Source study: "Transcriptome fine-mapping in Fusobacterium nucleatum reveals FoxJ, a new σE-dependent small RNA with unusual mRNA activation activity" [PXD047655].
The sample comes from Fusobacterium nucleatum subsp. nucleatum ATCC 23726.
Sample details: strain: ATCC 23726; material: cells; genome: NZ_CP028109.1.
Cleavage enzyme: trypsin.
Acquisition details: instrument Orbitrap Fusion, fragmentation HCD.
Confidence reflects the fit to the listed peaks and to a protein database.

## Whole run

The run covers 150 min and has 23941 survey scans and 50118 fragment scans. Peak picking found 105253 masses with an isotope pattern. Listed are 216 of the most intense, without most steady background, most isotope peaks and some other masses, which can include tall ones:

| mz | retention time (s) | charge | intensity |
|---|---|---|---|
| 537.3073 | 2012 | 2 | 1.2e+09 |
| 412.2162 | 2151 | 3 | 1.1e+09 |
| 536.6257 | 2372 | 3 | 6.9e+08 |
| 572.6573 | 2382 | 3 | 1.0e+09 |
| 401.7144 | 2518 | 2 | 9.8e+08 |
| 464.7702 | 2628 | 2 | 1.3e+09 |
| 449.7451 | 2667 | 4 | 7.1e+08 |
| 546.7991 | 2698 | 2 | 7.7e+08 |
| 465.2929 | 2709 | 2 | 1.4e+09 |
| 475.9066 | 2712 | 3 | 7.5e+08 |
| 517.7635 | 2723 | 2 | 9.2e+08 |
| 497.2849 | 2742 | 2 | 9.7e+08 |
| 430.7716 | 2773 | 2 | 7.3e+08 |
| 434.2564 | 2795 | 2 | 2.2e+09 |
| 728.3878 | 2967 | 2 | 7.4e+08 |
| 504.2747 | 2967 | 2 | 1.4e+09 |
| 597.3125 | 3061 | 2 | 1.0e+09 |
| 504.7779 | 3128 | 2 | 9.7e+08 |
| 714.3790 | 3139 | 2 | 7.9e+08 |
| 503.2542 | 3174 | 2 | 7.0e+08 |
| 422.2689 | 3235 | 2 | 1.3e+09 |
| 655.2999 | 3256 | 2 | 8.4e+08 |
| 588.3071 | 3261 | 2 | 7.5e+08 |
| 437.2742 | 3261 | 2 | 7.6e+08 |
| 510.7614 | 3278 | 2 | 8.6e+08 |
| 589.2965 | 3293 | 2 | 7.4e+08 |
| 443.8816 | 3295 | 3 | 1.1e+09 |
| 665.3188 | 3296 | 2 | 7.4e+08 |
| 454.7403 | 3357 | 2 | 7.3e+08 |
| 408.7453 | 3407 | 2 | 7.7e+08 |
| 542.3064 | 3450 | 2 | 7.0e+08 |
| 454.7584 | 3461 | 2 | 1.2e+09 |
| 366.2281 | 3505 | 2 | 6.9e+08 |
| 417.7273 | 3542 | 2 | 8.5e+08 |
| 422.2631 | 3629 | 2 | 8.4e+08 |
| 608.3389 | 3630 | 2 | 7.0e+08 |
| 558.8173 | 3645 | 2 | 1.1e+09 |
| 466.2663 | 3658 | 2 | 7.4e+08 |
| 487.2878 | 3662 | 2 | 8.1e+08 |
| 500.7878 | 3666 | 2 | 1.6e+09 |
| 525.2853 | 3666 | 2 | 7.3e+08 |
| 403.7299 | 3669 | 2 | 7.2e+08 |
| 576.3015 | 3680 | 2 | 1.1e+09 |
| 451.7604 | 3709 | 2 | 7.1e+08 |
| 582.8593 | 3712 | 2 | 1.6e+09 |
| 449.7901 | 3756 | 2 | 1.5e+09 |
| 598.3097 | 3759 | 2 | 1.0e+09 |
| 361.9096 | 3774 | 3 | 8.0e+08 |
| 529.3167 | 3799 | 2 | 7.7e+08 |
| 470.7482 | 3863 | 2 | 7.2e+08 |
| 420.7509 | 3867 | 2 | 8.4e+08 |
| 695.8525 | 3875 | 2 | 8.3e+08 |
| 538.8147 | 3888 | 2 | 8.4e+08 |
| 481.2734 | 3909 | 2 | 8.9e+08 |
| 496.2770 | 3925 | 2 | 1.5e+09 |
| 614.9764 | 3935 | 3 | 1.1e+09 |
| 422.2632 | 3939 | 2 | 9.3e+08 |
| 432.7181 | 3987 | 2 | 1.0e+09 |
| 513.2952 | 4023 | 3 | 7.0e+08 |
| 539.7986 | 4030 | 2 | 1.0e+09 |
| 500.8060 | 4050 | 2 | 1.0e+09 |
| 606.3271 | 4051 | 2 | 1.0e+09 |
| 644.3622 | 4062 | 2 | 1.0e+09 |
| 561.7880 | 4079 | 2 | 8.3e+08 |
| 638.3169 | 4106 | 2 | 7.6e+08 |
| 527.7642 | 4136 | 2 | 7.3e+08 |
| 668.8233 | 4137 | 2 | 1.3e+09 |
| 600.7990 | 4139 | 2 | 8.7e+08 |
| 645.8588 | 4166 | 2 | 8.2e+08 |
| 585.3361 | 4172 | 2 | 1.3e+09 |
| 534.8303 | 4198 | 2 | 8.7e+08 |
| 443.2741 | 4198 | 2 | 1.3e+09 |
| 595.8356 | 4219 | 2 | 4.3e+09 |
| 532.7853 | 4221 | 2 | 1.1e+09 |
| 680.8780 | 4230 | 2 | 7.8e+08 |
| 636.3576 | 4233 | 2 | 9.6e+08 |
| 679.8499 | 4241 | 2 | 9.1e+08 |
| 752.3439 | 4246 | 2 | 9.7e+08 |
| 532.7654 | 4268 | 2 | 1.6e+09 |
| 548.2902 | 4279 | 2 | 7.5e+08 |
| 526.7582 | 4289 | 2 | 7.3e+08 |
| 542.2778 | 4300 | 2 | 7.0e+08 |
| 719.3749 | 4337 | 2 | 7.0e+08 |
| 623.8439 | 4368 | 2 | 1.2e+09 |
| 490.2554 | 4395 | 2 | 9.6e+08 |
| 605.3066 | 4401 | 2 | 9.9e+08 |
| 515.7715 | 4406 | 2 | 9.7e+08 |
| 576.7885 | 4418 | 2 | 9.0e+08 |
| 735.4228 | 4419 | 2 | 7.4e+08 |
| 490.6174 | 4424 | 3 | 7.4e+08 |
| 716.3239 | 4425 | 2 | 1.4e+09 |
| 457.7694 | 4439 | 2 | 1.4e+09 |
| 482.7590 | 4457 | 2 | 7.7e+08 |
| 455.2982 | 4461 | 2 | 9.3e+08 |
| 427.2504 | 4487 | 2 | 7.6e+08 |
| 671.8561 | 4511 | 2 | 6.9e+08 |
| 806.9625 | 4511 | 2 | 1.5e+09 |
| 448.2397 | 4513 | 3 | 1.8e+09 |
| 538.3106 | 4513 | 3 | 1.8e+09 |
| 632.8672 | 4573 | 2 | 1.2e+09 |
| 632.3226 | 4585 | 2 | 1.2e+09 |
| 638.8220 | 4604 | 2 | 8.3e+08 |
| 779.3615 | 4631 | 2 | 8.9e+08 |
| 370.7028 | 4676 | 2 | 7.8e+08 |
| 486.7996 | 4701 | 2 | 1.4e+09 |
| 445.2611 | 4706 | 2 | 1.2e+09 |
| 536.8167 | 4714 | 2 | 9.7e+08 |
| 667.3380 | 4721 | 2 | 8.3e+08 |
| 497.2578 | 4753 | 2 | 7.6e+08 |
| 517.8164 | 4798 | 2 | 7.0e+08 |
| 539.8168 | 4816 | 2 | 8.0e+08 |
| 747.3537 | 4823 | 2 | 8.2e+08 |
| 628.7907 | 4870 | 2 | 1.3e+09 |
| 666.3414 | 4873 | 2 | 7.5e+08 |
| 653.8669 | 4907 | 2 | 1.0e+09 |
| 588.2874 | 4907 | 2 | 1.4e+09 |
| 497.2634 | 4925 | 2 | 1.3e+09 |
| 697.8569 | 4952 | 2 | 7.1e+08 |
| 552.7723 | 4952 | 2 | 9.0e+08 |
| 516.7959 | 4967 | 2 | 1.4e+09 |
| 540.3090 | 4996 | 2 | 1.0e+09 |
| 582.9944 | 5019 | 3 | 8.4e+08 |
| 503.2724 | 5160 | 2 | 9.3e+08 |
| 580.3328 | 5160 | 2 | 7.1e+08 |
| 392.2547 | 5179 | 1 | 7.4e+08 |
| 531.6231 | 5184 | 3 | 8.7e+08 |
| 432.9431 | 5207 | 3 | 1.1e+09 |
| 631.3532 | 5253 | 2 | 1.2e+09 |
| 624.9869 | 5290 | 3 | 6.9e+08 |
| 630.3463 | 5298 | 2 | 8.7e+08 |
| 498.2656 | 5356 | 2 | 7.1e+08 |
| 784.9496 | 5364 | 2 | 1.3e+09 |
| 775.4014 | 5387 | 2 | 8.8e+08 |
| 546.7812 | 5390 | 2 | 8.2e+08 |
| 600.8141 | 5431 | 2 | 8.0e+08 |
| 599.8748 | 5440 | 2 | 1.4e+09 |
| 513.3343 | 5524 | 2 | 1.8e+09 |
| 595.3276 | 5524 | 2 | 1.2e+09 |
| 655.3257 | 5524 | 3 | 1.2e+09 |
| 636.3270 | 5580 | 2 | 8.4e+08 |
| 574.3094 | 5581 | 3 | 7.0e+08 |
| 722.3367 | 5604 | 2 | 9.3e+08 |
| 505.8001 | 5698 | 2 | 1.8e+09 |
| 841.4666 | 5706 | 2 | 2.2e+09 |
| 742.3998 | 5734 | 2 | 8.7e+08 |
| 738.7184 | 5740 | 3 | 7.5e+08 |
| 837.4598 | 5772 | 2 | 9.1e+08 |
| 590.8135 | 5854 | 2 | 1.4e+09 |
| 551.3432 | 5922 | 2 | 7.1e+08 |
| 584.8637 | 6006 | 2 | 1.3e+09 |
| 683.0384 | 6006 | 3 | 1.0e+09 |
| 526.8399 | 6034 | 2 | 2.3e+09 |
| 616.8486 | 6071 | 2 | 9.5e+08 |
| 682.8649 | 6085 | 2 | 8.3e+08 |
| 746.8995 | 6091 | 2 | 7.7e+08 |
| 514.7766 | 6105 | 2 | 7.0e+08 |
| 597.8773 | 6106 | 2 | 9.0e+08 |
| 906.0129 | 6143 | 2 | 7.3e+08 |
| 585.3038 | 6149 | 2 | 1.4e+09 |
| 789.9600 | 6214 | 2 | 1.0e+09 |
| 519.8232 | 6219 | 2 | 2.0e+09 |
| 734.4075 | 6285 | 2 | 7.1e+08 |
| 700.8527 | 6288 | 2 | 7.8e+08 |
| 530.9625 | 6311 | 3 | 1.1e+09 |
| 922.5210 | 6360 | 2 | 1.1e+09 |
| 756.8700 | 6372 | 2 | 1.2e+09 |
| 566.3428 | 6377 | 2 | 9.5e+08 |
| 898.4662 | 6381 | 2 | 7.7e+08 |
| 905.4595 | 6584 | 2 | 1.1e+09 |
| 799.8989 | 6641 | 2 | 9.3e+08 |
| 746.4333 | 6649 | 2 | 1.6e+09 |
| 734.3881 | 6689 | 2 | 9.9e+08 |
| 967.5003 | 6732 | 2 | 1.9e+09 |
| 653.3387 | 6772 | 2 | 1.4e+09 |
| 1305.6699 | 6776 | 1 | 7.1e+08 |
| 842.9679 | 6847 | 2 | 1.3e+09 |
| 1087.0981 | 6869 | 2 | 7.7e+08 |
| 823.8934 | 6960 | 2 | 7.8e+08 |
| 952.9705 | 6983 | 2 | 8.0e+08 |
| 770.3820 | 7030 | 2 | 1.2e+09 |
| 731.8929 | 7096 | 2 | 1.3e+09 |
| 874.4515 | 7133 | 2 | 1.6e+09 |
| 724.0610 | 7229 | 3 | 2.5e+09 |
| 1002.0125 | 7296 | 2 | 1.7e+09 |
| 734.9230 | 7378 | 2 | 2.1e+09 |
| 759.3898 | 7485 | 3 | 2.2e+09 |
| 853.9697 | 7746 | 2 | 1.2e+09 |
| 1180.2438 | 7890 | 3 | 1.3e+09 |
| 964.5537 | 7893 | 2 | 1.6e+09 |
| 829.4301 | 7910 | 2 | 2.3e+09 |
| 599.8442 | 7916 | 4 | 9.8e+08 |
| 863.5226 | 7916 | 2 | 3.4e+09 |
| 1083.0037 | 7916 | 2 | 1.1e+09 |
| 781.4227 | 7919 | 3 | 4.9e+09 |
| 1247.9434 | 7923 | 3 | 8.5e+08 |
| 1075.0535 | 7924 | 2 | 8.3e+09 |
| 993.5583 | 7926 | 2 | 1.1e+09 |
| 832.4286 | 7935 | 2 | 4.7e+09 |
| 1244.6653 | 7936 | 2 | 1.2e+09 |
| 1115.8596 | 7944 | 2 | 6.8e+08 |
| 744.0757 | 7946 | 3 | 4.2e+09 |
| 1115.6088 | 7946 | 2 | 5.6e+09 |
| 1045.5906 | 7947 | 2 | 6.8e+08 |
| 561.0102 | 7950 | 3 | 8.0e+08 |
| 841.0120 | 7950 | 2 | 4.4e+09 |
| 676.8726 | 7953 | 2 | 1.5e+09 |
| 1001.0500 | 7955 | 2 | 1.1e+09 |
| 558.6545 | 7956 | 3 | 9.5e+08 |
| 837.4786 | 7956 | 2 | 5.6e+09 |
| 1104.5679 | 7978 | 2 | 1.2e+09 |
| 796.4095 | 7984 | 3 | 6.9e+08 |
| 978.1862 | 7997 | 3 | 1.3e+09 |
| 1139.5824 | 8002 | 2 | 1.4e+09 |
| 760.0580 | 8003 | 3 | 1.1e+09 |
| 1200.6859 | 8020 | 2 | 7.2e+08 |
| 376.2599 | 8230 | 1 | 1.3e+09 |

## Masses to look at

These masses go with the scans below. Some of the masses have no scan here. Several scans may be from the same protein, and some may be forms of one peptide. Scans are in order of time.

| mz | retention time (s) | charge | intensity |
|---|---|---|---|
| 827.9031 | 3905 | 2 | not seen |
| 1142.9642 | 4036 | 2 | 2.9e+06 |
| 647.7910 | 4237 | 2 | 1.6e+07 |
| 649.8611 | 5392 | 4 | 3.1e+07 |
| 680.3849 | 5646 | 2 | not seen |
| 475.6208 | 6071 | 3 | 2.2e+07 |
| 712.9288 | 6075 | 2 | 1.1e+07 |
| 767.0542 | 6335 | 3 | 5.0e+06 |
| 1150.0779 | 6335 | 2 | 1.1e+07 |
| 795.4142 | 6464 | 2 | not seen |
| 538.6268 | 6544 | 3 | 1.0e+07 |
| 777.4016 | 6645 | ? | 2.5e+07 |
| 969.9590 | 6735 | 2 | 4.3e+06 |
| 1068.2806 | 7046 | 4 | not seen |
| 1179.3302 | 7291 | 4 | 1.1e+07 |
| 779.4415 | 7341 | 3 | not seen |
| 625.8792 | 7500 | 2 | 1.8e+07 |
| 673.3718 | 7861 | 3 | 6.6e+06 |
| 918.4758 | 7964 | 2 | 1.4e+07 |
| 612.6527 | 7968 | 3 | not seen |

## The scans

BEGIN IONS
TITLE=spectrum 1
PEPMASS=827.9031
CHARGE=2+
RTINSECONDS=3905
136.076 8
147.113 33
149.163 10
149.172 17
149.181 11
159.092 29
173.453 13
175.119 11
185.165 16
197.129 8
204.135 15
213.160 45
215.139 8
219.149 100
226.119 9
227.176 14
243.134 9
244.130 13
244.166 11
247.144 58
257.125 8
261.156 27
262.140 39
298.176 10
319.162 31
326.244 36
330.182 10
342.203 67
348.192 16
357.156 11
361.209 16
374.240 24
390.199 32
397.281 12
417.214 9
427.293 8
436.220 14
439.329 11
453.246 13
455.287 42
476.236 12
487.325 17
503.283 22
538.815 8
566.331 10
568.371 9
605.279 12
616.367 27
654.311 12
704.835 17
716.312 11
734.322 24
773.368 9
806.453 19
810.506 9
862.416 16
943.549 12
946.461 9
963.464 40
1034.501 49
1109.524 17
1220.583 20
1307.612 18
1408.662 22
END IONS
Fragment ions: {"147.113": "y1", "159.092": "immonium W", "219.149": "a2", "244.130": "y2-18", "247.144": "b2", "262.140": "y2", "330.182": "b3-18", "348.192": "b3", "361.209": "y3", "417.214": "b4-18", "476.236": "y4", "605.279": "y5", "654.311": "y11(2+)", "704.835": "y12(2+)", "716.312": "y6-18", "734.322": "y6", "862.416": "y7", "963.464": "y8", "1034.501": "y9", "1220.583": "y10", "1307.612": "y11", "1408.662": "y12"}
Rank 1: FVTSWATKEEDVDK - very strong

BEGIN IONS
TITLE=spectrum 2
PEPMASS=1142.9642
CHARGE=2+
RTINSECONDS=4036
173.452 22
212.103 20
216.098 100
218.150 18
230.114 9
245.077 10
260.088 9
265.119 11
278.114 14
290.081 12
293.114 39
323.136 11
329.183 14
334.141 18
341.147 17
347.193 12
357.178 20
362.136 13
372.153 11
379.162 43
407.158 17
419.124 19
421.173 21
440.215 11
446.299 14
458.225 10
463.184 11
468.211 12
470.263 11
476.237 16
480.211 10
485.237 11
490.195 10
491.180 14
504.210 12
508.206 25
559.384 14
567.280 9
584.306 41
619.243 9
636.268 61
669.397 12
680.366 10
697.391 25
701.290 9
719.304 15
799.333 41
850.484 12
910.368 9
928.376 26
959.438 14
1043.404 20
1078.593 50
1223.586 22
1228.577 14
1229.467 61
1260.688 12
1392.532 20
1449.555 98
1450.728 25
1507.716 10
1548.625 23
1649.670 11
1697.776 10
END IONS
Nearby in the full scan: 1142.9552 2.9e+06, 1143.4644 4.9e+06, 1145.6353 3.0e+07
Fragment ions: {"212.103": "int(QT-18)", "216.098": "b2", "218.150": "y2", "230.114": "int(QT)", "245.077": "int(ED)", "265.119": "int(YE-28)", "278.114": "int(NY)", "290.081": "int(C[+57.0215]E)", "293.114": "int(YE)", "329.183": "y3-18", "347.193": "y3", "362.136": "b3-17", "379.162": "b3", "407.158": "int(NYE)", "419.124": "int(C[+57.0215]EE)", "421.173": "int(YEQ)", "458.225": "y4-18", "476.237": "y4", "480.211": "a4", "490.195": "b4-18", "491.180": "b4-17", "508.206": "b4", "619.243": "b5-17", "636.268": "b5", "719.304": "b6-18", "799.333": "y6", "910.368": "y7-18", "928.376": "y7", "1043.404": "y8", "1229.467": "y10", "1392.532": "y11", "1449.555": "y12", "1548.625": "y13", "1649.670": "b14"}
Rank 1: TNYEQTVGYGEDEYC[+57.0215]EEAK - very strong

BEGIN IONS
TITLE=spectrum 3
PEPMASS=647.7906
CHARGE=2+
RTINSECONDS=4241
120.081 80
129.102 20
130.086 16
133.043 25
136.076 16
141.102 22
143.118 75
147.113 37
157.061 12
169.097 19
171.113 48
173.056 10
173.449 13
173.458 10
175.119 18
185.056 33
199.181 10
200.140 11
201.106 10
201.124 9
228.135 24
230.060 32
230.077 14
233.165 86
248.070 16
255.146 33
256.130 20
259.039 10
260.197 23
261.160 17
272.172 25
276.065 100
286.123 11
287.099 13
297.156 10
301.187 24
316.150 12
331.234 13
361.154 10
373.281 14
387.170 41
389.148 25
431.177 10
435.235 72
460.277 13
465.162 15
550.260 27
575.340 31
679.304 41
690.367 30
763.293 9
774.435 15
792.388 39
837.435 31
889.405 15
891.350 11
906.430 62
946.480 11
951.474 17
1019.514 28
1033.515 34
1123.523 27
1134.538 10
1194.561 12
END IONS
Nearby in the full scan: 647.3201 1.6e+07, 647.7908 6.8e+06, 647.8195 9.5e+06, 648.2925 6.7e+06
Fragment ions: {"133.043": "a1", "136.076": "immonium Y", "175.119": "y1", "248.070": "a2", "255.146": "y2-17", "272.172": "y2", "276.065": "b2", "361.154": "a3", "389.148": "b3", "435.235": "y3", "550.260": "y4", "679.304": "y5", "792.388": "y6", "889.405": "y7-17", "906.430": "y7", "1019.514": "y8", "1134.538": "y9"}
Rank 1: C[+57.0215]DINLEDYPR - very strong

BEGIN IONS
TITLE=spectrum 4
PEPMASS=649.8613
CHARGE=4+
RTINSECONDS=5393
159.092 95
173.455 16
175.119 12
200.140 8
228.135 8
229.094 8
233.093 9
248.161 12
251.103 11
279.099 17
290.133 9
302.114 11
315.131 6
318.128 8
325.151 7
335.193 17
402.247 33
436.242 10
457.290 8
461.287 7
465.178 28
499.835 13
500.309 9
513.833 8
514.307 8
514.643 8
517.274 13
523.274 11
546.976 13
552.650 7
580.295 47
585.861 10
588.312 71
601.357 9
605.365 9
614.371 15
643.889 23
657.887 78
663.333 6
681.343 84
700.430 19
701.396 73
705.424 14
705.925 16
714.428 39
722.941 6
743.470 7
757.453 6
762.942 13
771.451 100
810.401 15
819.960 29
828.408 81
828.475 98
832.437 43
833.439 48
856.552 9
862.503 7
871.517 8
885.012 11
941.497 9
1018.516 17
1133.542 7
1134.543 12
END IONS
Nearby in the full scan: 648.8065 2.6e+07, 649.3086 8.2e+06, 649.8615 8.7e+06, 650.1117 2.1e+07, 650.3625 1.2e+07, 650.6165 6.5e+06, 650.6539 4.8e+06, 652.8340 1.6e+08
Fragment ions: none
Rank 1: no peptide assigned
Some peaks fit a peptide that may have been co-isolated: YDWMIADQVR (2+, m/z 648.81): y1 175.119, b2 279.099, y3 402.247, b3 465.178, y4 517.274, y5 588.312, y6 701.396, y7 832.437, y8 1018.516, y9 1133.542

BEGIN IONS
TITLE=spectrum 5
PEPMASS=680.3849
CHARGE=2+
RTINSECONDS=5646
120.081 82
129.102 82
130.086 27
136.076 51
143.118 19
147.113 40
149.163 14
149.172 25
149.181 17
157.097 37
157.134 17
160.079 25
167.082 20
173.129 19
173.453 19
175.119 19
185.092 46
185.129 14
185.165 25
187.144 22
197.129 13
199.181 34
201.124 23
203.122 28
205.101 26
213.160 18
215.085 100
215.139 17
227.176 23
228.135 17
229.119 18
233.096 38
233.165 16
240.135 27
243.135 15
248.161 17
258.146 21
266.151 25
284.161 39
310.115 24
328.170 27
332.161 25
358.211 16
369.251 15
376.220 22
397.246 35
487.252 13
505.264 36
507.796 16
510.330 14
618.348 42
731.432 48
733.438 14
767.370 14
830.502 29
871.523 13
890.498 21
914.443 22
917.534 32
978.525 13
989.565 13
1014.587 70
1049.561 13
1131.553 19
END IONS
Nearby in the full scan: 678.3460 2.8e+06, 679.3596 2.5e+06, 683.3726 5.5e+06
Fragment ions: {"129.102": "y1-18", "130.086": "y1-17", "147.113": "y1", "205.101": "a2", "215.085": "b2-18", "233.096": "b2", "248.161": "y2", "266.151": "int(PSV-18)", "284.161": "int(PSV)", "328.170": "b3-18", "358.211": "y3-18", "376.220": "y3", "397.246": "int(LPSV)", "487.252": "y4-18", "505.264": "y4", "507.796": "y9(2+)", "510.330": "int(PSVII)", "618.348": "y5", "731.432": "y6", "830.502": "y7", "917.534": "y8", "1014.587": "y9"}
Rank 1: MTLPSVIIEQTK - very strong

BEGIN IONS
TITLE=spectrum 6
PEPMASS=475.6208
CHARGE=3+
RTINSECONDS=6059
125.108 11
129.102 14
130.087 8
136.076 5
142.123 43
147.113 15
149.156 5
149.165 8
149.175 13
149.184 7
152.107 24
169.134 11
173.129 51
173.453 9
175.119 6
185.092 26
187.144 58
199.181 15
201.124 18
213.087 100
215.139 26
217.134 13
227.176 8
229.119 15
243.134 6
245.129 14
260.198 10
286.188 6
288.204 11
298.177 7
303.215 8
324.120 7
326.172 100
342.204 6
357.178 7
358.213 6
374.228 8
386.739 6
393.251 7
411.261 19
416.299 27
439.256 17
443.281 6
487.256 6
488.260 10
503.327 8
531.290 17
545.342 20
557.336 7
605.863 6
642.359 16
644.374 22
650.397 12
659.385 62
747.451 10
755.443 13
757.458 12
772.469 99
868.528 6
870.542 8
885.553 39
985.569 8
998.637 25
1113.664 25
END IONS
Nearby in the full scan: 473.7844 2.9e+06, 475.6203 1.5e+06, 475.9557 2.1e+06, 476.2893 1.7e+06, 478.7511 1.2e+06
Fragment ions: {"129.102": "y1-18", "130.087": "y1-17", "147.113": "y1", "187.144": "a2", "215.139": "b2", "286.188": "y2-17", "303.215": "y2", "326.172": "int(PDL)", "342.204": "int(DLI)", "357.178": "int(LNE)", "386.739": "y6(2+)", "416.299": "y3", "439.256": "int(PDLI)", "443.281": "y7(2+)", "545.342": "y4", "557.336": "y9(2+)", "605.863": "y10(2+)", "642.359": "y5-17", "659.385": "y5", "755.443": "y6-17", "772.469": "y6", "868.528": "y7-17", "885.553": "y7", "998.637": "y8", "1113.664": "y9"}
Rank 1: LTPDLILNELRK - very strong

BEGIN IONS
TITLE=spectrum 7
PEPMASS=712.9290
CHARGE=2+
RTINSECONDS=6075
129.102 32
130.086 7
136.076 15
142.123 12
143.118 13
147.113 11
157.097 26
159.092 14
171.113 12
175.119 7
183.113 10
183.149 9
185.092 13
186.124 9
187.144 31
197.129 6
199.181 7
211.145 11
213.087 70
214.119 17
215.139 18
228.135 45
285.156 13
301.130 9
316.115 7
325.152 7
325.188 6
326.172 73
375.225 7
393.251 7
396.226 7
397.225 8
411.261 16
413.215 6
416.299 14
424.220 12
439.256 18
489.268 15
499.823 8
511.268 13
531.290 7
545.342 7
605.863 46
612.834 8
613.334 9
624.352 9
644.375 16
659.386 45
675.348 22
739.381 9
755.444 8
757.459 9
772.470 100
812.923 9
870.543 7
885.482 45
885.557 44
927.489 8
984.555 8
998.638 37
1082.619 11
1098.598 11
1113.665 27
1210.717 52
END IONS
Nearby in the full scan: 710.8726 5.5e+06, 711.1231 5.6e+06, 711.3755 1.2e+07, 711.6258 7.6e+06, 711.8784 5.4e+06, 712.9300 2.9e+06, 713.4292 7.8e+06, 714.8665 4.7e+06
The same neutral mass as scan 6, at another charge and at about the same time. Shared peaks include scan 6's y3, y4, y5, y6, y7, y8, y9 and y10(2+).
Fragment ions: {"129.102": "y1-18", "130.086": "y1-17", "147.113": "y1", "187.144": "a2", "197.129": "b2-18", "215.139": "b2", "326.172": "int(PDL)", "416.299": "y3", "439.256": "int(PDLI)", "499.823": "y8(2+)", "545.342": "y4", "605.863": "y10(2+)", "659.386": "y5", "755.444": "y6-17", "772.470": "y6", "885.557": "y7", "998.638": "y8", "1113.665": "y9", "1210.717": "y10"}
Rank 1: LTPDLILNELRK - very strong
Likely co-fragmented peptide: GVAVNVPIWNLDK (2+, m/z 712.90): b2 157.097, b3 228.135, y3 375.225, y4 489.268, y5 675.348, y7 885.482, y8 984.555, y9 1098.598

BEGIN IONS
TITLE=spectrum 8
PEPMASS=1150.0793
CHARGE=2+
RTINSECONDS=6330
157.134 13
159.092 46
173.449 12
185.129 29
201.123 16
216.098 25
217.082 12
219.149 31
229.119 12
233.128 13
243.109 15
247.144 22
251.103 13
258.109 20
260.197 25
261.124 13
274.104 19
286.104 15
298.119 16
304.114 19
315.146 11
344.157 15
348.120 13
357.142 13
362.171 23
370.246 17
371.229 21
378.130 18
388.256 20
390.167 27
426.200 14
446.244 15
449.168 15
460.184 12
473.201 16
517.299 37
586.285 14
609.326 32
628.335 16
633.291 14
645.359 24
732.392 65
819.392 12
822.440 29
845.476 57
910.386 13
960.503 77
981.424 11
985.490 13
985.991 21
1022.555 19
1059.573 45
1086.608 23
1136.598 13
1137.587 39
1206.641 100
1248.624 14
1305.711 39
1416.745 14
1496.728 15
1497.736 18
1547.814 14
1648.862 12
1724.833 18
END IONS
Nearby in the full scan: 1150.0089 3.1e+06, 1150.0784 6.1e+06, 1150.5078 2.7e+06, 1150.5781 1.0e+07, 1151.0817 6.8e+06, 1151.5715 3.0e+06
Fragment ions: {"157.134": "a2", "185.129": "b2", "201.123": "int(LS)", "216.098": "int(TN)", "217.082": "int(TD)", "219.149": "int(VF-28)", "229.119": "int(DL)", "243.109": "int(NQ)", "247.144": "int(VF)", "251.103": "int(SY)", "258.109": "int(QE)", "260.197": "y2", "286.104": "int(TDS-18)", "304.114": "int(TDS)", "344.157": "int(TNQ)", "362.171": "int(FVD)", "370.246": "y3-18", "371.229": "y3-17", "388.256": "y3", "473.201": "int(SQEQ)", "517.299": "y4", "628.335": "y5-17", "633.291": "b6-18", "645.359": "y5", "732.392": "y6", "845.476": "y7", "960.503": "y8", "1059.573": "y9", "1206.641": "y10", "1305.711": "y11", "1416.745": "y12-17", "1547.814": "y13", "1648.862": "y14"}
Rank 1: LATDSYTNQVFVDLSQEQIK - very strong

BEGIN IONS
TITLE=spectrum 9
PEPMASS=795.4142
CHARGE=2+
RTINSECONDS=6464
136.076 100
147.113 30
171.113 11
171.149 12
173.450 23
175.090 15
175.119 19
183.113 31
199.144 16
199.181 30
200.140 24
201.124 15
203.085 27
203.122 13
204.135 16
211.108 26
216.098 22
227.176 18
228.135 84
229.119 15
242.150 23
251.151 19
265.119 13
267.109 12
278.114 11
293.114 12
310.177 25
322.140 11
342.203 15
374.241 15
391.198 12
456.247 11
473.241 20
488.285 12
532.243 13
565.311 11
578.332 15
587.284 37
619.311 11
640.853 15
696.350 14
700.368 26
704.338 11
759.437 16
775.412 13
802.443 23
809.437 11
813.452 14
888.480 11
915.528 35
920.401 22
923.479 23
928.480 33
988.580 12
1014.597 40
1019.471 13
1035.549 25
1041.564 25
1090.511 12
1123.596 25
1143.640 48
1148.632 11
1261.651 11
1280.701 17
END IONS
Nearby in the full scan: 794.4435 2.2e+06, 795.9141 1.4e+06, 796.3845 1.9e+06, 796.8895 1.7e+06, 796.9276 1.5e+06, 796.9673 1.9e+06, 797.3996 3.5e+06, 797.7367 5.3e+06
Fragment ions: {"136.076": "immonium Y", "147.113": "y1", "200.140": "a2", "211.108": "b2-17", "228.135": "b2", "310.177": "y2", "322.140": "int(TGY)", "342.203": "int(LDI)", "391.198": "int(INY)", "456.247": "int(DIIN)", "473.241": "y3", "532.243": "b5-17", "587.284": "y4", "700.368": "y5", "813.452": "y6", "928.480": "y7", "1041.564": "y8", "1261.651": "y10"}
Rank 1: LNTGYLDIINYYK - very strong

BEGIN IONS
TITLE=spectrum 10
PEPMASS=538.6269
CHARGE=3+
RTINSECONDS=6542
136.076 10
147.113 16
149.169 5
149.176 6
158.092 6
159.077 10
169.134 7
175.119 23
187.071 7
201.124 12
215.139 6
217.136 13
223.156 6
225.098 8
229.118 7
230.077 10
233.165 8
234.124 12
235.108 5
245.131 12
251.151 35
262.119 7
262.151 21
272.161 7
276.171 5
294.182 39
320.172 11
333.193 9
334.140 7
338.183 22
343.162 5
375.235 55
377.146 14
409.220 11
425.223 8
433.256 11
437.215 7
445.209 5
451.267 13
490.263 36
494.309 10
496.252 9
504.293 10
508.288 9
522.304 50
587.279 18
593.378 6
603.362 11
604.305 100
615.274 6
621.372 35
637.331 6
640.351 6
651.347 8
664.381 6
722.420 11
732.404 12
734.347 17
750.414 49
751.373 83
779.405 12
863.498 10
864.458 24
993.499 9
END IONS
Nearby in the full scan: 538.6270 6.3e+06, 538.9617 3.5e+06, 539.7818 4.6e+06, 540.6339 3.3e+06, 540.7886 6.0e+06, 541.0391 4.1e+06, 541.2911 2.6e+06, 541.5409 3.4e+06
Fragment ions: {"158.092": "y1-17", "175.119": "y1", "201.124": "int(SL)", "223.156": "a2", "225.098": "int(HS)", "229.118": "int(VE)", "230.077": "int(ND)", "234.124": "int(FN-28)", "251.151": "b2", "262.119": "int(FN)", "262.151": "y2", "272.161": "int(SLA)", "320.172": "b3-18", "338.183": "b3", "343.162": "int(NDI)", "375.235": "y3", "377.146": "int(FND)", "409.220": "int(HSLA)", "433.256": "b4-18", "451.267": "b4", "490.263": "y4", "494.309": "a5", "504.293": "b5-18", "522.304": "b5", "587.279": "y5-17", "593.378": "a6", "603.362": "b6-18", "604.305": "y5", "621.372": "b6", "722.420": "a7", "732.404": "b7-18", "734.347": "y6-17", "750.414": "b7", "751.373": "y6", "863.498": "b8", "864.458": "y7", "993.499": "y8"}
Rank 1: LHSLAVELFNDISR - very strong

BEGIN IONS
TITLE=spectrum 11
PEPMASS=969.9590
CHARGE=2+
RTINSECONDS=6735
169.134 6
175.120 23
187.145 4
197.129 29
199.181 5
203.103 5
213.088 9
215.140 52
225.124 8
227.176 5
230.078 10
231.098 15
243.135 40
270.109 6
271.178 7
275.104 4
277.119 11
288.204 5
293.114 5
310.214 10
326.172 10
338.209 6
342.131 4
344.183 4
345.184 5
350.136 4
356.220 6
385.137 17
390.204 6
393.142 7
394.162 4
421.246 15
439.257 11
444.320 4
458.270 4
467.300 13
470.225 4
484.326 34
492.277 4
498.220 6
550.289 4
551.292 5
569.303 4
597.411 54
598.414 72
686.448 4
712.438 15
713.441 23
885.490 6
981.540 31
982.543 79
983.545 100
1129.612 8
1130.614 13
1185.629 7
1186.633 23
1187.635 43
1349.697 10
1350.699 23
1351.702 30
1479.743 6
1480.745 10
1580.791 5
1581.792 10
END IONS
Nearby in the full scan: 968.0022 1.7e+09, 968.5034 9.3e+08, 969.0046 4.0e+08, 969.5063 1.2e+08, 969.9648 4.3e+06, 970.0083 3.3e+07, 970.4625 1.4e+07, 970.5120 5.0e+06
Fragment ions: {"230.078": "b2", "393.142": "b3", "444.320": "y4", "686.448": "y6", "1185.629": "y10-17"}
Rank 1: NDYSEGAC[+57.0215]QEVLEALIK - strong

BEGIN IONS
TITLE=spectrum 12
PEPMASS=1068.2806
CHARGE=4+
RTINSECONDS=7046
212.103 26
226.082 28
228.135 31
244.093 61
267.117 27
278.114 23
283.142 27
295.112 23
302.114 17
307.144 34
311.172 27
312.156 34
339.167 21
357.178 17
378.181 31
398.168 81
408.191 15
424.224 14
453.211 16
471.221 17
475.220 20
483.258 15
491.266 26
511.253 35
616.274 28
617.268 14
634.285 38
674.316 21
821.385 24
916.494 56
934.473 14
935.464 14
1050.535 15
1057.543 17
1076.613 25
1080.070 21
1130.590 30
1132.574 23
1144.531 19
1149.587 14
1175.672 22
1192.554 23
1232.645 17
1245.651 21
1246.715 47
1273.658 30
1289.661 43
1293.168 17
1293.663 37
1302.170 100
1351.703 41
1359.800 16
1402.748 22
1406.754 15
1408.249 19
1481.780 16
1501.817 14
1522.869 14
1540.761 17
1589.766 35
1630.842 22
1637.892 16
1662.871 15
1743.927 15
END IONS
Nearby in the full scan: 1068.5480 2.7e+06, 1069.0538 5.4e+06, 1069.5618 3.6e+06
Fragment ions: {"212.103": "int(PN)", "226.082": "b2-18", "228.135": "int(NI)", "244.093": "b2", "278.114": "int(NY)", "283.142": "int(PNA)", "307.144": "y2", "339.167": "b3-18", "357.178": "b3", "378.181": "y3", "398.168": "int(PNAD)", "424.224": "int(IYF)", "453.211": "b4-18", "471.221": "b4", "491.266": "y4", "511.253": "int(PNADI)", "616.274": "b5-18", "634.285": "b5", "674.316": "int(PNADIY)", "935.464": "y8-18", "1050.535": "y9", "1080.070": "y19(2+)", "1130.590": "y20(2+)", "1144.531": "b10", "1273.658": "y23(2+)", "1293.168": "y24-18(2+)", "1293.663": "y24-17(2+)", "1302.170": "y24(2+)", "1351.703": "y25(2+)", "1406.754": "y12", "1408.249": "y26(2+)", "1481.780": "y27(2+)", "1630.842": "y14", "1743.927": "y15"}
Rank 1: ENINYPNADIYFLVGGTQTNTTVISHSLRPYEAVIAC[+57.0215]K at M+1 - weak or ENINYPN[+0.9840]ADIYFLVGGTQTNTTVISHSLRPYEAVIAC[+57.0215]K - very weak
Deamidation and a 13C precursor both add about 1 Da.

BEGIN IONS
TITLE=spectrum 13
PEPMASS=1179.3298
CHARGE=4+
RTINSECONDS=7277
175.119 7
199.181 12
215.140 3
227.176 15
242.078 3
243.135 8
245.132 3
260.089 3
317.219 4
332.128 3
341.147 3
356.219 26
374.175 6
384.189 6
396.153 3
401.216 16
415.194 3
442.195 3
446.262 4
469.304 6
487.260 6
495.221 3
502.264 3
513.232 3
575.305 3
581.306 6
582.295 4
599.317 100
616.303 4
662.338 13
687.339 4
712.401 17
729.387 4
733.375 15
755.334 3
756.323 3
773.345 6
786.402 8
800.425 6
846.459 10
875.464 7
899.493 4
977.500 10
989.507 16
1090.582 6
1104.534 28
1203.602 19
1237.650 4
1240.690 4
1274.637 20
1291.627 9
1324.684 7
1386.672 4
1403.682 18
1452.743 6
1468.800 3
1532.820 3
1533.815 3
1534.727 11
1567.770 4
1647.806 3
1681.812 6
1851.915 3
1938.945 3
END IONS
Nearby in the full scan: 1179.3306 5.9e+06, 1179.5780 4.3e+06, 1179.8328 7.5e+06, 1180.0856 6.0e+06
Fragment ions: none
Rank 1: no confident match

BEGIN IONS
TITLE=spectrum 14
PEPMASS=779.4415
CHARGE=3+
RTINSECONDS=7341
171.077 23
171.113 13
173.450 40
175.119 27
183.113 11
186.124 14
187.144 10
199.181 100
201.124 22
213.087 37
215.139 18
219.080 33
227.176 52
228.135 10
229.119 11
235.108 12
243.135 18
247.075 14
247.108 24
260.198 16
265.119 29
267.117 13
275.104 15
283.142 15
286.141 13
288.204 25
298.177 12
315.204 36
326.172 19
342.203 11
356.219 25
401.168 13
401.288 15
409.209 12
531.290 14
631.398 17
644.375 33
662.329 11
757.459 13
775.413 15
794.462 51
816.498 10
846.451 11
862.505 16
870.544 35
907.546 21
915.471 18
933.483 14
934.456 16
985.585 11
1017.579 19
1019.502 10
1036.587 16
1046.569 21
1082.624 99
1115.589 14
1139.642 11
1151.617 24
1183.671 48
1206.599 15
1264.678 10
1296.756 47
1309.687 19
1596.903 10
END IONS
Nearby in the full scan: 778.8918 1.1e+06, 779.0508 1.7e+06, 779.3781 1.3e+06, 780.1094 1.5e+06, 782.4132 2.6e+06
Fragment ions: {"175.119": "y1", "199.181": "a2", "227.176": "b2", "286.141": "int(DGI)", "288.204": "y2", "326.172": "int(PDL)", "342.203": "int(IEV)", "356.219": "b3", "401.168": "int(EVDG)", "531.290": "y4", "644.375": "y5", "757.459": "y6", "870.544": "y7", "1046.569": "y19-18(2+)", "1082.624": "y9", "1183.671": "y10", "1296.756": "y11", "1596.903": "y14"}
Rank 1: IIEVDGIDGKLTPDLILNELR - very strong
Likely co-fragmented peptide: RGVEYGLASLC[+57.0215]IGGGMGTALILK (3+, m/z 779.42): y2 260.198, b6 662.329, b7 775.413, b8 846.451, b9 933.483, y11 1017.579, b11 1206.599

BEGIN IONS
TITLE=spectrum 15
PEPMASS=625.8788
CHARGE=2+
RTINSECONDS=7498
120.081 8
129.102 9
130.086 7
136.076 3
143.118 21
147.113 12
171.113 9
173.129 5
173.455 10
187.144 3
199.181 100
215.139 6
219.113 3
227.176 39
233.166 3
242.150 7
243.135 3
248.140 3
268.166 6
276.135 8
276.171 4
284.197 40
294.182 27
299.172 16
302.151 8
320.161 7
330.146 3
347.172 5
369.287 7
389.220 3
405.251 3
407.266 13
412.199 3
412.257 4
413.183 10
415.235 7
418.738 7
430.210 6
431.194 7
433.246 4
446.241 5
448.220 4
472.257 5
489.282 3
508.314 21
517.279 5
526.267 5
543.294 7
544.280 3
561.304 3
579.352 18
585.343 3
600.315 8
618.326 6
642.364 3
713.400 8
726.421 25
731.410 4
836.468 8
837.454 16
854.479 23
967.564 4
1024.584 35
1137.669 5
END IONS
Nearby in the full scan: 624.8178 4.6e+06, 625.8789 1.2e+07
Fragment ions: {"120.081": "immonium F", "129.102": "y1-18", "130.086": "y1-17", "143.118": "int(LG-28)", "147.113": "y1", "171.113": "int(LG)", "187.144": "int(TL-28)", "199.181": "a2", "215.139": "int(TL)", "219.113": "int(FA)", "227.176": "b2", "242.150": "int(IQ)", "248.140": "int(QF-28)", "276.135": "int(QF)", "276.171": "y2-18", "284.197": "b3", "294.182": "y2", "299.172": "int(GIQ)", "302.151": "int(FAT-18)", "320.161": "int(FAT)", "347.172": "int(QFA)", "389.220": "int(IQF)", "407.266": "y3", "412.257": "int(LGIQ)", "418.738": "y7-18(2+)", "433.246": "int(FATL)", "446.241": "int(GIQF)", "448.220": "int(QFAT)", "508.314": "y4", "579.352": "y5", "726.421": "y6", "836.468": "y7-18", "837.454": "y7-17", "854.479": "y7", "967.564": "y8", "1024.584": "y9", "1137.669": "y10"}
Rank 1: LLGIQFATLFK - very strong

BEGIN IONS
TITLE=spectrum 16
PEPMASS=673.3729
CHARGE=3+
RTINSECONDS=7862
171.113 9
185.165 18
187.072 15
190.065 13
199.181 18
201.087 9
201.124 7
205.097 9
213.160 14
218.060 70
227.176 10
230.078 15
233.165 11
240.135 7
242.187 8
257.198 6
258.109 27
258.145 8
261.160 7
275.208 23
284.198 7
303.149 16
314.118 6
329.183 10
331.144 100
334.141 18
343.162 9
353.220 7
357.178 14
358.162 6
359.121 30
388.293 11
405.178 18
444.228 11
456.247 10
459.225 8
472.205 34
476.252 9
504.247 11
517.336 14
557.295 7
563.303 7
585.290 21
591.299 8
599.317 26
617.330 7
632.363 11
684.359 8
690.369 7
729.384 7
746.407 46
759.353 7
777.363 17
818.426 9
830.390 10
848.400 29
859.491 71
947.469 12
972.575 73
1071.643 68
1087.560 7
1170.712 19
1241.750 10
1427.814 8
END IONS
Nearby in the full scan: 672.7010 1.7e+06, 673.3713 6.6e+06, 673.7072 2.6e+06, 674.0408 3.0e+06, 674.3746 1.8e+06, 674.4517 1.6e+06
Fragment ions: {"171.113": "int(GL)", "185.165": "int(VI-28)", "187.072": "int(GE)", "190.065": "a2", "199.181": "int(LL-28)", "201.087": "int(EA)", "205.097": "int(FG)", "213.160": "int(VI)", "218.060": "b2", "227.176": "int(LL)", "230.078": "int(ND)", "233.165": "int(LF-28)", "242.187": "int(IK)", "257.198": "y2-18", "258.109": "int(GEA)", "261.160": "int(LF)", "275.208": "y2", "284.198": "int(GLL)", "303.149": "a3", "331.144": "b3", "334.141": "int(FGE)", "343.162": "int(IND)", "357.178": "int(GEAV)", "358.162": "int(DEI)", "359.121": "int(NDE)", "388.293": "y3", "405.178": "int(FGEA)", "444.228": "b4", "456.247": "int(IIND)", "472.205": "int(INDE)", "517.336": "y4", "563.303": "a5", "591.299": "b5", "632.363": "y5", "729.384": "y6-17", "746.407": "y6", "759.353": "b7-18", "777.363": "b7", "830.390": "b8-18", "848.400": "b8", "859.491": "y7", "947.469": "b9", "972.575": "y8", "1071.643": "y9", "1170.712": "y10", "1241.750": "y11", "1427.814": "y13"}
Rank 1: C[+57.0215]GLLFGEAVVIINDEIKK - very strong

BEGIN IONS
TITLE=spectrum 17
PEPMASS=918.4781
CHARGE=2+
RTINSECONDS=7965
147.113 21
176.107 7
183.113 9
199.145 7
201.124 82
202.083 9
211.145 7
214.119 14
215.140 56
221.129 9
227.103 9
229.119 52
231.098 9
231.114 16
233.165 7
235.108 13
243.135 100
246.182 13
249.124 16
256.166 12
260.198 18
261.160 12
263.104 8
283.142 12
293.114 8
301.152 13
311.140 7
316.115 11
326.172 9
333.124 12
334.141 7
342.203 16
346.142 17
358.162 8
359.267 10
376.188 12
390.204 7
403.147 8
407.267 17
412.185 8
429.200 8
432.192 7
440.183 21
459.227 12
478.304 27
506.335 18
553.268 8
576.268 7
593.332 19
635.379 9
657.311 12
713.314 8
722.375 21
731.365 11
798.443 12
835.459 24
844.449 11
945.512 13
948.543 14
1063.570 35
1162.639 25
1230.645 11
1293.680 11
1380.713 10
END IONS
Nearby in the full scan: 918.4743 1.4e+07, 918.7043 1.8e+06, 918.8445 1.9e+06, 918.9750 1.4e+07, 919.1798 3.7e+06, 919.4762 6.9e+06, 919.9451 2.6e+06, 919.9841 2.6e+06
Fragment ions: {"147.113": "y1", "215.140": "a2", "243.135": "b2", "260.198": "y2", "283.142": "int(VNS-18)", "301.152": "int(VNS)", "316.115": "int(EDA)", "333.124": "int(NSM)", "334.141": "int(DAF)", "342.203": "b3", "346.142": "int(MVD)", "358.162": "int(IED)", "407.267": "y3", "429.200": "int(IEDA)", "432.192": "int(VNSM)", "459.227": "int(MVDI)", "478.304": "y4", "593.332": "y5", "722.375": "y6", "835.459": "y7", "948.543": "y8", "1063.570": "y9", "1162.639": "y10", "1293.680": "y11", "1380.713": "y12"}
Rank 1: IEVNSMVDIIEDAFLK - very strong

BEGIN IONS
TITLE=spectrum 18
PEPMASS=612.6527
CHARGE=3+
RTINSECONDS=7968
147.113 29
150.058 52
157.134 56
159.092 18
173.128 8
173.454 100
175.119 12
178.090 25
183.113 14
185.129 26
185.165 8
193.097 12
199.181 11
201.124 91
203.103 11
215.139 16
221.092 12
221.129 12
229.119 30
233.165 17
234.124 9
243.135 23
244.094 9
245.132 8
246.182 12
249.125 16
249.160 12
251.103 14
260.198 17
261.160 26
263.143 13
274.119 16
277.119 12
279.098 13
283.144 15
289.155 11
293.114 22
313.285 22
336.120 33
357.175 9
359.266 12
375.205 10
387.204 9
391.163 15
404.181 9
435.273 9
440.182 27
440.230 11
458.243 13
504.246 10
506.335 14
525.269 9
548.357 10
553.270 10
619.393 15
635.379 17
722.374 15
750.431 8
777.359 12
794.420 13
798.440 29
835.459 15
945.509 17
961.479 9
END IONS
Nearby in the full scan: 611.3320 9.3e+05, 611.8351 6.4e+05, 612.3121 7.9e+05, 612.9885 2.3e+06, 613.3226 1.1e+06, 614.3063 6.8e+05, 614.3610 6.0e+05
Same neutral mass as scan 17, at another charge and at about the same time. Recurring here: that scan's b2, y1, y2, y6 and y7.
Fragment ions: {"147.113": "y1", "215.139": "a2", "243.135": "b2", "260.198": "y2", "525.269": "b5-18", "722.374": "y6", "835.459": "y7"}
Rank 1: IEVNSMVDIIEDAFLK - strong

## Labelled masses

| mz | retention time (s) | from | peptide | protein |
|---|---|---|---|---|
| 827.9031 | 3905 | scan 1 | FVTSWATKEEDVDK | ltaE |
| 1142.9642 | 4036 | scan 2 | TNYEQTVGYGEDEYC[+57.0215]EEAK | ltaE |
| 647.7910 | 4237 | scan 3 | C[+57.0215]DINLEDYPR | ltaE |
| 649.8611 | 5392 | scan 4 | unknown | - |
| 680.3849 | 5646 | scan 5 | MTLPSVIIEQTK | Na/Pi-cotransporter II-like protein (D5RFX5) |
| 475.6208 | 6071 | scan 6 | LTPDLILNELRK | ltaE |
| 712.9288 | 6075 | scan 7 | LTPDLILNELRK | ltaE |
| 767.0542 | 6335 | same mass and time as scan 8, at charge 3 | LATDSYTNQVFVDLSQEQIK | ltaE |
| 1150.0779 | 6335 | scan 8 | LATDSYTNQVFVDLSQEQIK | ltaE |
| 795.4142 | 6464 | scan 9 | LNTGYLDIINYYK | Na/Pi-cotransporter II-like protein (D5RFX5) |
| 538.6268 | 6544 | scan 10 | LHSLAVELFNDISR | Na/Pi-cotransporter II-like protein (D5RFX5) |
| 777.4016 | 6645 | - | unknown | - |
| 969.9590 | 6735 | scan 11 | NDYSEGAC[+57.0215]QEVLEALIK | ltaE |
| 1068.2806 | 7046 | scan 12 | ENINYPNADIYFLVGGTQTNTTVISHSLRPYEAVIAC[+57.0215]K at M+1 (uncertain) | ltaE |
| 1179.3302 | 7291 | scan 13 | unknown | - |
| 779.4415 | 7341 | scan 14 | IIEVDGIDGKLTPDLILNELR | ltaE |
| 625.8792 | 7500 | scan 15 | LLGIQFATLFK | ltaE |
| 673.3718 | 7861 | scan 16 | C[+57.0215]GLLFGEAVVIINDEIKK | ltaE |
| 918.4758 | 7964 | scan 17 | IEVNSMVDIIEDAFLK | Na/Pi-cotransporter II-like protein (D5RFX5) |
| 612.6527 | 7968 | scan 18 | IEVNSMVDIIEDAFLK | Na/Pi-cotransporter II-like protein (D5RFX5) |

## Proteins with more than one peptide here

- Scans 1, 2, 3, 6, 7, 8, 11, 12, 14, 15 and 16: 10 peptides of Beta-eliminating lyase (ltaE, D5RDS2). These scans cover residues 6-41, 46-83, 102-123, 182-191, 203-220, 238-248, 277-296 and 319-332 of its 340 residues.
- Scans 5, 9, 10, 17 and 18: 4 peptides of Na/Pi-cotransporter II-like protein (HMPREF0397_2110, D5RFX5). These scans cover residues 332-359, 456-469 and 511-523 of its 539 residues.